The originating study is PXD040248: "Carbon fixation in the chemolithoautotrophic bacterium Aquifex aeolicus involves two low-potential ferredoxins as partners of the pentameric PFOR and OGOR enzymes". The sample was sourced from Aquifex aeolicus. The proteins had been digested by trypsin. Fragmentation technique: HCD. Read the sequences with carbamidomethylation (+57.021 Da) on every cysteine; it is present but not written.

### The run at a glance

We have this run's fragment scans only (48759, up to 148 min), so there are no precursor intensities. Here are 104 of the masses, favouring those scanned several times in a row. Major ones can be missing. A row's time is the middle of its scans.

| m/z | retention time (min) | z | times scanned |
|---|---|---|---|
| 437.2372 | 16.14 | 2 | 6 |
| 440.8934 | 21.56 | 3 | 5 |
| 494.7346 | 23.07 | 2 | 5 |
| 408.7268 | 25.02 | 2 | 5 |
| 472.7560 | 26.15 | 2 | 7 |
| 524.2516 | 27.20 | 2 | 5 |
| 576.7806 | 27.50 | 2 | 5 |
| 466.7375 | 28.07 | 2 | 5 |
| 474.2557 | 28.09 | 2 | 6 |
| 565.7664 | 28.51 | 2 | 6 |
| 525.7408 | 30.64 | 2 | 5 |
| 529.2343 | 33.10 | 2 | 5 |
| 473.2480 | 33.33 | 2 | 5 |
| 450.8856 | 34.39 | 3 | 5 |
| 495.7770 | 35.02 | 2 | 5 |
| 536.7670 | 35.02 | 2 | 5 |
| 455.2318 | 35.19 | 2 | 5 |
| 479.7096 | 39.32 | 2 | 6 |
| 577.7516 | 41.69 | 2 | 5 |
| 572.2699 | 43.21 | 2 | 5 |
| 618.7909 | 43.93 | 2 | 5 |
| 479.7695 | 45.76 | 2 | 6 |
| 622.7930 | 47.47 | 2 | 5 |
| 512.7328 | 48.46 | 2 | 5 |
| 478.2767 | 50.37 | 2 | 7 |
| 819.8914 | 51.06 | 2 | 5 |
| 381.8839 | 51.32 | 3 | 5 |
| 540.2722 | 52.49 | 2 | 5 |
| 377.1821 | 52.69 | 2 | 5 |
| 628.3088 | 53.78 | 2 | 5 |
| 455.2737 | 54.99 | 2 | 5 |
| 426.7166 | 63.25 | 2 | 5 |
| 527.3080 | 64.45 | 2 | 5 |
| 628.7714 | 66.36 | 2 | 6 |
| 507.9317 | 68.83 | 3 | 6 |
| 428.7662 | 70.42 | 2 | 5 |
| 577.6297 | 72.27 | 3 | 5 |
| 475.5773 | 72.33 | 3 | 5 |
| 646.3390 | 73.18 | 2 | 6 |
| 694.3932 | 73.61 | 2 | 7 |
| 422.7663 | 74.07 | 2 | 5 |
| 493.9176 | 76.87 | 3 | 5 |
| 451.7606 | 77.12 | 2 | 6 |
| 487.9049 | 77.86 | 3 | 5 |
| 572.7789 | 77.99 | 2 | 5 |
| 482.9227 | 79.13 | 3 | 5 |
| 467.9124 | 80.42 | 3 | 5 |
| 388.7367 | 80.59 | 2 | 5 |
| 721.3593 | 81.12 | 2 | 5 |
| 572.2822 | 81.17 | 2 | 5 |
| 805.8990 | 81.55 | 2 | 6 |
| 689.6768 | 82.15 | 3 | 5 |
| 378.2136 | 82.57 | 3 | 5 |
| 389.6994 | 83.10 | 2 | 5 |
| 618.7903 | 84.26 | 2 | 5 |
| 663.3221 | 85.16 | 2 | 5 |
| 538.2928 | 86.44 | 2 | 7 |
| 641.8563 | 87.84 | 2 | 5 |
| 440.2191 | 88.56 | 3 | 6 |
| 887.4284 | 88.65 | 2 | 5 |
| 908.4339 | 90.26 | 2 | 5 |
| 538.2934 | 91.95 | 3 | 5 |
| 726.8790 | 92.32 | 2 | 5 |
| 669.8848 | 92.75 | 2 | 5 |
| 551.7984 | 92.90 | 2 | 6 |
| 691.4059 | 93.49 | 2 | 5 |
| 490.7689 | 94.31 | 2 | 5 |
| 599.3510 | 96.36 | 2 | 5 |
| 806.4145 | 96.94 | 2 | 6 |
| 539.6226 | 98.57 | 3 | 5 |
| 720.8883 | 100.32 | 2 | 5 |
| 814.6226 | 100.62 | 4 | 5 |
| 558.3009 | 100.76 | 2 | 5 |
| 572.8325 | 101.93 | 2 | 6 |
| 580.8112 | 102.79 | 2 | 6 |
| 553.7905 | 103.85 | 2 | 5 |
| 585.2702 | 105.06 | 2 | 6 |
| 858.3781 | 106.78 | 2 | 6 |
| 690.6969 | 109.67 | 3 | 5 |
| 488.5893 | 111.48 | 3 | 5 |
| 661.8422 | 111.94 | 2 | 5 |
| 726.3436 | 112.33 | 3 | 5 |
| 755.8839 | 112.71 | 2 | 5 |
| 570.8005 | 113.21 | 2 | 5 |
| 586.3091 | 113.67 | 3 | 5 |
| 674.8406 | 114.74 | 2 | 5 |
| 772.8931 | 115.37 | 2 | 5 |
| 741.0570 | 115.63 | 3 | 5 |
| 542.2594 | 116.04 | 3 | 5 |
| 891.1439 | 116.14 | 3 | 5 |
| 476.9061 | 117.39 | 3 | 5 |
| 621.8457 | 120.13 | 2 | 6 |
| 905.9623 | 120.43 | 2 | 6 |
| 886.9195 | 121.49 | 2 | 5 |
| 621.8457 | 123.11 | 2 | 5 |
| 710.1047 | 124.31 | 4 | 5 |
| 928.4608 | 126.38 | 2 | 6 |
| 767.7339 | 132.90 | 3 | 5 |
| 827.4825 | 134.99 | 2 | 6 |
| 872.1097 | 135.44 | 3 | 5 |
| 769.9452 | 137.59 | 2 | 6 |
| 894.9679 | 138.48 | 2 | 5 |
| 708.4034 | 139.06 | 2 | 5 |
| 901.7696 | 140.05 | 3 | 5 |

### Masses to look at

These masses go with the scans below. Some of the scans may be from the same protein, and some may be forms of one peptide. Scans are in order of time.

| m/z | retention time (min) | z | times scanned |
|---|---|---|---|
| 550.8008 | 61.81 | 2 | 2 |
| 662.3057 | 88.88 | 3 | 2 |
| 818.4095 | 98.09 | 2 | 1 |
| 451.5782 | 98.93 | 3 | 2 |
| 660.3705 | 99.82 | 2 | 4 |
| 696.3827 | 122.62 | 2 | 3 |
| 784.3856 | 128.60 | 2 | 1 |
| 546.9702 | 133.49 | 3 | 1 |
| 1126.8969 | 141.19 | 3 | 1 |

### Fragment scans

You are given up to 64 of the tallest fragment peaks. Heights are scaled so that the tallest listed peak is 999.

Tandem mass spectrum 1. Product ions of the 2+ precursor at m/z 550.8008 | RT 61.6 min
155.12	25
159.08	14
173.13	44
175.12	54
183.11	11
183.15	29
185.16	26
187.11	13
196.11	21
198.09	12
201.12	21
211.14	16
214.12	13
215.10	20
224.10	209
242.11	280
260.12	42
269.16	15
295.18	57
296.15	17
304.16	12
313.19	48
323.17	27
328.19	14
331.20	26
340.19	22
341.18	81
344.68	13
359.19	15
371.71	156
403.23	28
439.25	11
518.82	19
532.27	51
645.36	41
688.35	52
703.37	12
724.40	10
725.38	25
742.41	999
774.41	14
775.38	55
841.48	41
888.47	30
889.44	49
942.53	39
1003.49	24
Identified fragments: 175.12 [y(1) +R] | 304.16 [y(2) +E] | 403.23 [y(3) +V] | 532.27 [y(4) +E] | 645.36 [y(5) +I] | 742.41 [y(6) +P] | 371.71 [y(6)^2] | 841.48 [y(7) +V] | 942.53 [y(8) +T] | 159.08 [b(2) +GT] | 260.12 [b(3) +T] | 359.19 [b(4) +V] | 724.40 [y(6)-18] | 725.38 [y(6)-17] | 242.11 [b(3)-18] | 341.18 [b(4)-18] | 331.20 [a(4)] | 173.13 [TV-28 internal] | 183.11 [TV-18 internal] | 183.15 [PI-28 internal] | 201.12 [TV internal] | 211.14 [PI internal] | 340.19 [PIE internal] | 439.25 [VPIE internal]
Ranking: {"GTTVPIEVER": 0.99}
Source protein: Chaperone protein DnaJ 2 (dnaJ2, O66921)
Probable co-eluting peptide: LVDALQTADR (2+), giving 328.19 [b(3)] | 703.37 [y(6)] | 774.41 [y(7)] | 889.44 [y(8)]

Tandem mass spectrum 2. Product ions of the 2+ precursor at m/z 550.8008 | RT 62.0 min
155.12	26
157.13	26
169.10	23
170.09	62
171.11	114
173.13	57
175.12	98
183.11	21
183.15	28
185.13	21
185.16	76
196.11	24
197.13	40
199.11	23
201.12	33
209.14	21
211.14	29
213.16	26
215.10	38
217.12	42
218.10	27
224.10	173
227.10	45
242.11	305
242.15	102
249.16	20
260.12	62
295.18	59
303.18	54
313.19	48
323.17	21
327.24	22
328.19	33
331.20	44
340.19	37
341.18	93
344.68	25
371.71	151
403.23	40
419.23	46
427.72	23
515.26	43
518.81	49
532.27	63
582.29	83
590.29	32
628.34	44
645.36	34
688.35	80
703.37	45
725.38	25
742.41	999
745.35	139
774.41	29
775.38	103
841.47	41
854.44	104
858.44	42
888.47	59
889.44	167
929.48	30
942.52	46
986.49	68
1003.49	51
Same precursor as scan 1 and at about the same time. Recurring here: scan 1's y(1), y(3), y(4), y(5), y(6), y(6)^2, y(7) and y(8).
Identified fragments: 175.12 [y(1) +R] | 403.23 [y(3) +VE] | 532.27 [y(4) +E] | 645.36 [y(5) +I] | 742.41 [y(6) +P] | 371.71 [y(6)^2] | 841.47 [y(7) +V] | 942.52 [y(8) +T] | 260.12 [b(3) +GTT] | 725.38 [y(6)-17] | 242.11 [b(3)-18] | 341.18 [b(4)-18] | 173.13 [TV-28 internal] | 183.11 [TV-18 internal] | 183.15 [PI-28 internal] | 197.13 [VP internal] | 201.12 [TV internal] | 211.14 [PI internal] | 340.19 [PIE internal]
Ranking: {"GTTVPIEVER": 0.99}
Source protein: Chaperone protein DnaJ 2 (dnaJ2, O66921)

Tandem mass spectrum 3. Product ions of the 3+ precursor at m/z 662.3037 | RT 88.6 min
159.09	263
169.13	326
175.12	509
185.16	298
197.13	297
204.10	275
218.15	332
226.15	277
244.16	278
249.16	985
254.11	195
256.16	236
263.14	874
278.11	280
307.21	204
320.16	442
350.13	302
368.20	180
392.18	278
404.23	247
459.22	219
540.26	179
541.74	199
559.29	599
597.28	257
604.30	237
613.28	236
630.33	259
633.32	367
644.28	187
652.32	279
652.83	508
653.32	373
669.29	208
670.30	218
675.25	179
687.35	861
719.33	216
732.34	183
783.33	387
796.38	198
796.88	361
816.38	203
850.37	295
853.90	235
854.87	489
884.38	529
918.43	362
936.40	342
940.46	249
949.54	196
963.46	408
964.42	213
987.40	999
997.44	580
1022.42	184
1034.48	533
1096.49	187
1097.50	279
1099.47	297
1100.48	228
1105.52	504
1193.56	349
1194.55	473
Identified fragments: 175.12 [y(1) +R] | 559.29 [y(5)] | 630.33 [y(6) +A] | 687.35 [y(7) +G] | 816.38 [y(8) +E] | 963.46 [y(9) +F] | 1034.48 [y(10) +A] | 1105.52 [y(11) +A] | 854.87 [y(16)^2] | 936.40 [y(17)^2 +Y] | 392.18 [b(3) +LYD] | 1022.42 [b(9)] | 613.28 [y(12)-17^2] | 669.29 [b(12)-18^2] | 249.16 [a(2)]
Ranking: {"LYDMYGHAAFEGAGAQQR": 0.99}
Source protein: Chaperone protein DnaJ 2 (dnaJ2, O66921)

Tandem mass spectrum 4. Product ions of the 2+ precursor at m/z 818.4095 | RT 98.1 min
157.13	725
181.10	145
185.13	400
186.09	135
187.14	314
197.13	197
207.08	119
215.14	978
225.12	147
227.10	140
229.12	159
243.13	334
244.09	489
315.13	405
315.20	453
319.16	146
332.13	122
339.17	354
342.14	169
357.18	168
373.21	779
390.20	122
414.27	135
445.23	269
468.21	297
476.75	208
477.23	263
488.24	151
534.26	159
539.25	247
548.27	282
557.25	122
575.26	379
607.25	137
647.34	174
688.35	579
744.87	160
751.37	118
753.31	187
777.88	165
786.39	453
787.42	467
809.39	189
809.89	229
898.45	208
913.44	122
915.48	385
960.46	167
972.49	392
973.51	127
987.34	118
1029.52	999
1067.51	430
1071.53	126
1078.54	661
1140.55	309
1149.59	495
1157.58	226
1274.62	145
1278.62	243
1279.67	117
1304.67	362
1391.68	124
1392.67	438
Identified fragments: 373.21 [y(3) +PEK] | 488.24 [y(4) +D] | 575.26 [y(5) +S] | 688.35 [y(6) +L] | 787.42 [y(7) +V] | 915.48 [y(8) +Q] | 1078.54 [y(9) +Y] | 1149.59 [y(10) +A] | 1278.62 [y(11) +E] | 1392.67 [y(12) +N] | 243.13 [b(2) +EI] | 357.18 [b(3) +N] | 557.25 [b(5) +EA] | 898.45 [y(8)-17] | 744.87 [y(13)-17^2] | 225.12 [b(2)-18] | 339.17 [b(3)-18] | 468.21 [b(4)-18] | 539.25 [b(5)-18] | 215.14 [a(2)] | 809.39 [prec-17^2] | 227.10 [PE internal] | 244.09 [NE internal] | 315.13 [NEA internal] | 809.89 [prec-17^2 13C]
Ranking: {"EINEAYQVLSDPEK via the M+1 peak": 0.90}
Source protein: Chaperone protein DnaJ 2 (dnaJ2, O66921)

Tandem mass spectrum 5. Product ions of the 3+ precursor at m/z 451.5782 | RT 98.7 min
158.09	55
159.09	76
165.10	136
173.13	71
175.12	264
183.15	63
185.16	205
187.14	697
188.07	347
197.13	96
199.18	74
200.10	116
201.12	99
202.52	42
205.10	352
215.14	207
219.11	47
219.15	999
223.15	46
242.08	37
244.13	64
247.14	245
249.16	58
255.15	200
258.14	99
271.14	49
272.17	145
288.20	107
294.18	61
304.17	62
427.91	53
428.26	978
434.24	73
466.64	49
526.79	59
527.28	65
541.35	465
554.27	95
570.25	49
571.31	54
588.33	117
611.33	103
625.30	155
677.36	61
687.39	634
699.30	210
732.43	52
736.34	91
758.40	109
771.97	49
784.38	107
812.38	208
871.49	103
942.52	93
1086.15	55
Identified fragments: 175.12 [y(1) +R] | 272.17 [y(2) +P] | 428.26 [y(4) +GV] | 541.35 [y(5) +L] | 244.13 [b(2) +KD] | 570.25 [b(4) +YY] | 699.30 [b(5) +E] | 812.38 [b(6) +I] | 158.09 [y(1)-17] | 255.15 [y(2)-17]
Ranking: {"KDYYEILGVPR": 0.99}
Source protein: Chaperone protein DnaJ 2 (dnaJ2, O66921)

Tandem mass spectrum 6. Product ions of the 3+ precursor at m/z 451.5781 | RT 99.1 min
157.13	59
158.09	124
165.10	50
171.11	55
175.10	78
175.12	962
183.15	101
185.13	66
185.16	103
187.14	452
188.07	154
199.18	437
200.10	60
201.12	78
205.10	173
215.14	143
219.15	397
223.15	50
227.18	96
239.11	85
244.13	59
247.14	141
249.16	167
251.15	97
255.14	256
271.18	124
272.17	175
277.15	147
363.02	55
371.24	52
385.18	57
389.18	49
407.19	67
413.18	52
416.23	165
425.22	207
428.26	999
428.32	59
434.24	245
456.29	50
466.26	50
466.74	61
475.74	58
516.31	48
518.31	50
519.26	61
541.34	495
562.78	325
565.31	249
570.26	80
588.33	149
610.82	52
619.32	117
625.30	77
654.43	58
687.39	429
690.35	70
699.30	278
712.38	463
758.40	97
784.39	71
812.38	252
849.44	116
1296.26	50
The same precursor as scan 5 and at about the same time. The peaks in common include scan 5's b(2), b(4), b(5), b(6), y(1), y(2), y(4) and y(5).
Identified fragments: 175.12 [y(1) +R] | 272.17 [y(2) +P] | 371.24 [y(3) +V] | 428.26 [y(4) +G] | 541.34 [y(5) +L] | 271.18 [y(5)^2] | 654.43 [y(6) +I] | 244.13 [b(2) +KD] | 407.19 [b(3) +Y] | 570.26 [b(4) +Y] | 699.30 [b(5) +E] | 812.38 [b(6) +I] | 158.09 [y(1)-17] | 255.14 [y(2)-17] | 389.18 [b(3)-18] | 784.39 [a(6)]
Ranking: {"KDYYEILGVPR": 0.99}
Source protein: Chaperone protein DnaJ 2 (dnaJ2, O66921)

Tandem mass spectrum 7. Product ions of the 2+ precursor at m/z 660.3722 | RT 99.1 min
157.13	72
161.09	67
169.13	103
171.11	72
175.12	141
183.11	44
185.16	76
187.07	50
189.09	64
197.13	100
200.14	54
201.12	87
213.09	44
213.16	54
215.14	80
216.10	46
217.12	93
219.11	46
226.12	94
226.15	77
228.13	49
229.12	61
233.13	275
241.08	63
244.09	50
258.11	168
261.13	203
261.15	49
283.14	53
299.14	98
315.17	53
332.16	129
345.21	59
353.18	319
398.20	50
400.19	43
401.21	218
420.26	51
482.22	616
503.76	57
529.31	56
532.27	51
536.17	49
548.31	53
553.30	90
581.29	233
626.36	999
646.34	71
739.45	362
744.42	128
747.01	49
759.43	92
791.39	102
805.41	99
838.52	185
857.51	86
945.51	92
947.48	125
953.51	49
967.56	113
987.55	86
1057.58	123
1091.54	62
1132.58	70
Identified fragments: 175.12 [y(1) +R] | 401.21 [y(3) +PE] | 529.31 [y(4) +K] | 626.36 [y(5) +P] | 739.45 [y(6) +L] | 838.52 [y(7) +V] | 967.56 [y(8) +E] | 548.31 [y(9)^2 +Q] | 353.18 [b(3) +[Gln->pyro-Glu]-QLQ] | 482.22 [b(4) +E] | 581.29 [b(5) +V] | 197.13 [a(2)] | 553.30 [a(5)] | 185.16 [VL-28 internal] | 201.12 [EV-28 internal] | 213.16 [VL internal] | 226.15 [PK internal] | 229.12 [EV internal] | 258.11 [QE internal]
Ranking: {"[Gln->pyro-Glu]-QLQEVLPKPER": 0.99}
Source protein: Chaperone protein DnaJ 2 (dnaJ2, O66921)

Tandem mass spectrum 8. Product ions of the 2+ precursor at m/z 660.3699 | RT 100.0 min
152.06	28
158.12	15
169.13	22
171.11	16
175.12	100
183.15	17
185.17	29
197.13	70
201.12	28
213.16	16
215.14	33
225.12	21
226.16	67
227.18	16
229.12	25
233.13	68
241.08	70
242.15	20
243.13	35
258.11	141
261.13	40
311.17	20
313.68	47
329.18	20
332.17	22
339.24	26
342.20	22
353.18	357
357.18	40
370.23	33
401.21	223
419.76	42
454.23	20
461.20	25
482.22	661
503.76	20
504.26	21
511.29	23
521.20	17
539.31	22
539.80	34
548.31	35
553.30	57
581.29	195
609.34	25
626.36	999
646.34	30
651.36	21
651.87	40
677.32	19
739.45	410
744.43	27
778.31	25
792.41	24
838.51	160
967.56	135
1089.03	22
The same precursor as scan 7. Shared peaks include scan 7's b(5), y(1), y(3), y(5), y(6), y(7), y(8) and y(9)^2.
Identified fragments: 175.12 [y(1) +R] | 401.21 [y(3) +PE] | 626.36 [y(5) +PK] | 313.68 [y(5)^2] | 739.45 [y(6) +L] | 370.23 [y(6)^2] | 838.51 [y(7) +V] | 419.76 [y(7)^2] | 967.56 [y(8) +E] | 548.31 [y(9)^2 +Q] | 225.12 [b(2) +[Gln->pyro-Glu]-QL] | 353.18 [b(3) +Q] | 482.22 [b(4) +E] | 581.29 [b(5) +V] | 609.34 [y(5)-17] | 539.31 [y(9)-18^2] | 539.80 [y(9)-17^2] | 197.13 [a(2)] | 454.23 [a(4)] | 553.30 [a(5)] | 651.36 [prec-18^2] | 185.17 [VL-28 internal] | 201.12 [EV-28 internal] | 213.16 [VL internal] | 226.16 [PK internal] | 229.12 [EV internal] | 242.15 [LQ internal] | 258.11 [QE internal] | 339.24 [LPK internal] | 342.20 [EVL internal] | 357.18 [QEV internal]
Ranking: {"[Gln->pyro-Glu]-QLQEVLPKPER": 0.99}
Source protein: Chaperone protein DnaJ 2 (dnaJ2, O66921)

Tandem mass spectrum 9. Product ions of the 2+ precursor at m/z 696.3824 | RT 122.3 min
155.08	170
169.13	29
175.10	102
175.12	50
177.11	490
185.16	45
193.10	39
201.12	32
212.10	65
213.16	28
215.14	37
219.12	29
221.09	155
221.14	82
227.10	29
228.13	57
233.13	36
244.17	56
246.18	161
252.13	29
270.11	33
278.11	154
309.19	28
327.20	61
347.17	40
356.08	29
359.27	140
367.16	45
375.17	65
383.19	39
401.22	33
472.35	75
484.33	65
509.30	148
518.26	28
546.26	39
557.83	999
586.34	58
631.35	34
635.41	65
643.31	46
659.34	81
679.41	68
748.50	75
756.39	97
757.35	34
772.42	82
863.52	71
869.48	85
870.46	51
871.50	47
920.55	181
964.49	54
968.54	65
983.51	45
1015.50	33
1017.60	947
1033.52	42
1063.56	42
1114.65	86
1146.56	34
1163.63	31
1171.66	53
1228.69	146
Identified fragments: 246.18 [y(2) +VK] | 359.27 [y(3) +I] | 472.35 [y(4) +I] | 635.41 [y(5) +Y] | 748.50 [y(6) +L] | 863.52 [y(7) +D] | 920.55 [y(8) +G] | 1017.60 [y(9) +P] | 509.30 [y(9)^2] | 1114.65 [y(10) +P] | 557.83 [y(10)^2] | 1171.66 [y(11) +G] | 586.34 [y(11)^2] | 1228.69 [y(12) +G] | 221.09 [b(2) +YG] | 278.11 [b(3) +G] | 375.17 [b(4) +P] | 757.35 [b(8)] | 1033.52 [b(10) +YI] | 1146.56 [b(11) +I] | 1015.50 [b(10)-18] | 193.10 [a(2)] | 347.17 [a(4)] | 155.08 [GP internal] | 185.16 [IV-28 internal] | 212.10 [GGP internal] | 213.16 [IV internal] | 252.13 [GPP internal] | 270.11 [PGD internal] | 367.16 [PPGD internal] | 383.19 [PGDL internal] | 546.26 [PGDLY internal] | 643.31 [PPGDLY internal] | 659.34 [PGDLYI internal]
Ranking: {"YGGPPGDLYIIVK": 0.99}
Source protein: Chaperone protein DnaJ 2 (dnaJ2, O66921)

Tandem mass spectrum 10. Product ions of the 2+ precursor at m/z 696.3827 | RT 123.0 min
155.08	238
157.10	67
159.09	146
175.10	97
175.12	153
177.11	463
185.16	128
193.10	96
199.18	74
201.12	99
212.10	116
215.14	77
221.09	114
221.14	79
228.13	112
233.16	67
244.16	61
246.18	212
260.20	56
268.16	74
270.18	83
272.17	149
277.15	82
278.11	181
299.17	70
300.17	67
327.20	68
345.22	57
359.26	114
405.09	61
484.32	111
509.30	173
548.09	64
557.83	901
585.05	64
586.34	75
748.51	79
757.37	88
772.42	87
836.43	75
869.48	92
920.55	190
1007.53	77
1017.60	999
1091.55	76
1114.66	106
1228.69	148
The same precursor as scan 9. The peaks in common include that scan's y(3), y(8), y(9), y(9)^2, y(10), y(10)^2, y(11)^2 and y(12).
Identified fragments: 246.18 [y(2) +VK] | 359.26 [y(3) +I] | 920.55 [y(8)] | 1017.60 [y(9) +P] | 509.30 [y(9)^2] | 1114.66 [y(10) +P] | 557.83 [y(10)^2] | 586.34 [y(11)^2 +G] | 1228.69 [y(12) +G] | 221.09 [b(2) +YG] | 278.11 [b(3) +G] | 193.10 [a(2)] | 155.08 [GP internal] | 212.10 [GGP internal] | 277.15 [LY internal]
Ranking: {"YGGPPGDLYIIVK": 0.99}
Source protein: Chaperone protein DnaJ 2 (dnaJ2, O66921)

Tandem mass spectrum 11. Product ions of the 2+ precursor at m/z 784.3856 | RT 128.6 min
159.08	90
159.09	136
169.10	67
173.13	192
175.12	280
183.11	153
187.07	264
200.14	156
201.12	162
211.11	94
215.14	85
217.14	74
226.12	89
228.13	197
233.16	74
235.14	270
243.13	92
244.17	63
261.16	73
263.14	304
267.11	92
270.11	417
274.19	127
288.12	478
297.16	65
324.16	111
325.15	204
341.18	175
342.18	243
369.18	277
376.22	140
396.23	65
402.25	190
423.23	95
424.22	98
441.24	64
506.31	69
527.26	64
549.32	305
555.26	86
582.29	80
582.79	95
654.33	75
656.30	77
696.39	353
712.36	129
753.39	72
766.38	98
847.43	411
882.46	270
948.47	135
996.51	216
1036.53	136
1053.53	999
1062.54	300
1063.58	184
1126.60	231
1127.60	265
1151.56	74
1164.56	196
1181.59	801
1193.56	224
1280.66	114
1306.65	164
Identified fragments: 175.12 [y(1) +R] | 274.19 [y(2) +V] | 402.25 [y(3) +Q] | 549.32 [y(4) +F] | 696.39 [y(5) +F] | 882.46 [y(6) +W] | 996.51 [y(7) +N] | 1053.53 [y(8) +G] | 527.26 [y(8)^2] | 1181.59 [y(9) +Q] | 1280.66 [y(10) +V] | 187.07 [b(2) +GE] | 288.12 [b(3) +T] | 1164.56 [y(9)-17] | 582.79 [y(9)-17^2] | 270.11 [b(3)-18] | 369.18 [b(4)-18] | 159.08 [a(2)] | 173.13 [TV-28 internal] | 183.11 [TV-18 internal] | 200.14 [VQ-28 internal] | 201.12 [TV internal] | 228.13 [VQ internal] | 159.09 [imm. W]
Ranking: {"GETVQGNWFFQVR": 0.99}
Source protein: Chaperone protein DnaJ 2 (dnaJ2, O66921)
Probable co-eluting peptide: YVLMNTPEDFIAR (2+), giving 263.14 [b(2)] | 376.22 [b(3)] | 506.31 [y(4)] | 847.43 [y(7)] | 1193.56 [y(10)] | 1306.65 [y(11)]

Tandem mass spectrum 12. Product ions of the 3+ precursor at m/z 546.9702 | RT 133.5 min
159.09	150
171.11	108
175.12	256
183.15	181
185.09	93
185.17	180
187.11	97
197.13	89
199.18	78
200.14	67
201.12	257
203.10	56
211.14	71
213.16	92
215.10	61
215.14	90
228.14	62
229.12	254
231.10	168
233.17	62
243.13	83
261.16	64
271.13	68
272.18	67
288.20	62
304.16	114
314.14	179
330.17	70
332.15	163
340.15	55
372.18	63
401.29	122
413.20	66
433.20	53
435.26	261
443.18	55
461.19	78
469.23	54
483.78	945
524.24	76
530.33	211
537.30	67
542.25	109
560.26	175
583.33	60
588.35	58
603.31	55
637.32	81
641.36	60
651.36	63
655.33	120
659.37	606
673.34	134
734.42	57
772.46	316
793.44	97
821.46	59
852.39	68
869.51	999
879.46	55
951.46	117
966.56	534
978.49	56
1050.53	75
Identified fragments: 175.12 [y(1) +R] | 288.20 [y(2) +L] | 401.29 [y(3) +I] | 530.33 [y(4) +E] | 659.37 [y(5) +E] | 772.46 [y(6) +I] | 869.51 [y(7) +P] | 435.26 [y(7)^2] | 966.56 [y(8) +P] | 483.78 [y(8)^2] | 229.12 [b(2) +VE] | 330.17 [b(3) +T] | 560.26 [b(5) +TE] | 673.34 [b(6) +I] | 641.36 [y(5)-18] | 413.20 [b(4)-18] | 542.25 [b(5)-18] | 655.33 [b(6)-18] | 201.12 [a(2)] | 183.15 [IP-28 internal] | 185.09 [TT-18 internal] | 203.10 [TT internal] | 211.14 [IP internal] | 215.14 [EI-28 internal] | 231.10 [ET internal] | 243.13 [EI internal] | 314.14 [ETT-18 internal] | 332.15 [ETT internal] | 372.18 [IEE internal] | 461.19 [ETTE internal] | 469.23 [PIEE internal]
Ranking: {"VETTEIPPIEEILR": 0.99}
Source protein: Chaperone protein DnaJ 2 (dnaJ2, O66921)

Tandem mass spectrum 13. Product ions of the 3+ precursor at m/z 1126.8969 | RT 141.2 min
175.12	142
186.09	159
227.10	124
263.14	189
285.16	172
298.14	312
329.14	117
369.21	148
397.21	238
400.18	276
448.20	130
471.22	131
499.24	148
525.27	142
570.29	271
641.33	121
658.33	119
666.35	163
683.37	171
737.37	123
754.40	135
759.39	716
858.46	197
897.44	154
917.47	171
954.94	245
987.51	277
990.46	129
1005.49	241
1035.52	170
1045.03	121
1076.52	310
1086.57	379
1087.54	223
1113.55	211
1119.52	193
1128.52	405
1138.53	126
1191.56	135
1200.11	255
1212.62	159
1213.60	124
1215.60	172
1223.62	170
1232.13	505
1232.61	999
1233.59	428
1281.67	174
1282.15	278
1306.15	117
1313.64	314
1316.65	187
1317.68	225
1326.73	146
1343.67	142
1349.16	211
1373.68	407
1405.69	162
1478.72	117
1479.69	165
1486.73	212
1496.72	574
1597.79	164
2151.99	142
Identified fragments: 448.20 [y(4)] | 759.39 [y(7) +PTL] | 858.46 [y(8) +V] | 987.51 [y(9) +E] | 1086.57 [y(10) +V] | 1215.60 [y(11) +E] | 1316.65 [y(12) +T] | 1373.68 [y(13) +G] | 1005.49 [b(9)] | 1119.52 [b(10) +N] | 1232.61 [b(11) +I] | 1496.72 [b(13) +TY] | 897.44 [b(16)^2 +PEA] | 658.33 [b(12)-18^2] | 1478.72 [b(13)-18] | 1479.69 [b(13)-17] | 1138.53 [b(21)-17^2] | 298.14 [PEA internal] | 329.14 [DVN internal] | 397.21 [PEAV internal]
Ranking: {"KGDDLYVDVNITYPEAVLGTEVEVPTLDGEK": 0.90}
Source protein: Chaperone protein DnaJ 2 (dnaJ2, O66921)

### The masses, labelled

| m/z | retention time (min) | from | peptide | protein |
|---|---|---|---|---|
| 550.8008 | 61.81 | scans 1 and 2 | GTTVPIEVER | dnaJ2 |
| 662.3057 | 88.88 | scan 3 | LYDMYGHAAFEGAGAQQR | dnaJ2 |
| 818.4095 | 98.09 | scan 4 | EINEAYQVLSDPEK via the M+1 peak | dnaJ2 |
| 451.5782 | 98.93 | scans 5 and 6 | KDYYEILGVPR | dnaJ2 |
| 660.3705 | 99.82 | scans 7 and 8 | [Gln->pyro-Glu]-QLQEVLPKPER | dnaJ2 |
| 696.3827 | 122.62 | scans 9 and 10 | YGGPPGDLYIIVK | dnaJ2 |
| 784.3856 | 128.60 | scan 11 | GETVQGNWFFQVR | dnaJ2 |
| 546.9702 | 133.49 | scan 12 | VETTEIPPIEEILR | dnaJ2 |
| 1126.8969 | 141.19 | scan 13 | KGDDLYVDVNITYPEAVLGTEVEVPTLDGEK | dnaJ2 |

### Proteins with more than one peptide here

- Scans 1, 2, 3, 4, 5, 6, 7, 8, 9, 10, 11, 12 and 13: 9 peptides of Chaperone protein DnaJ 2 (dnaJ2, O66921). These scans cover residues 7-17, 51-64, 67-98, 143-152, 179-191, 247-259, 269-299 and 362-372 of its 376 residues.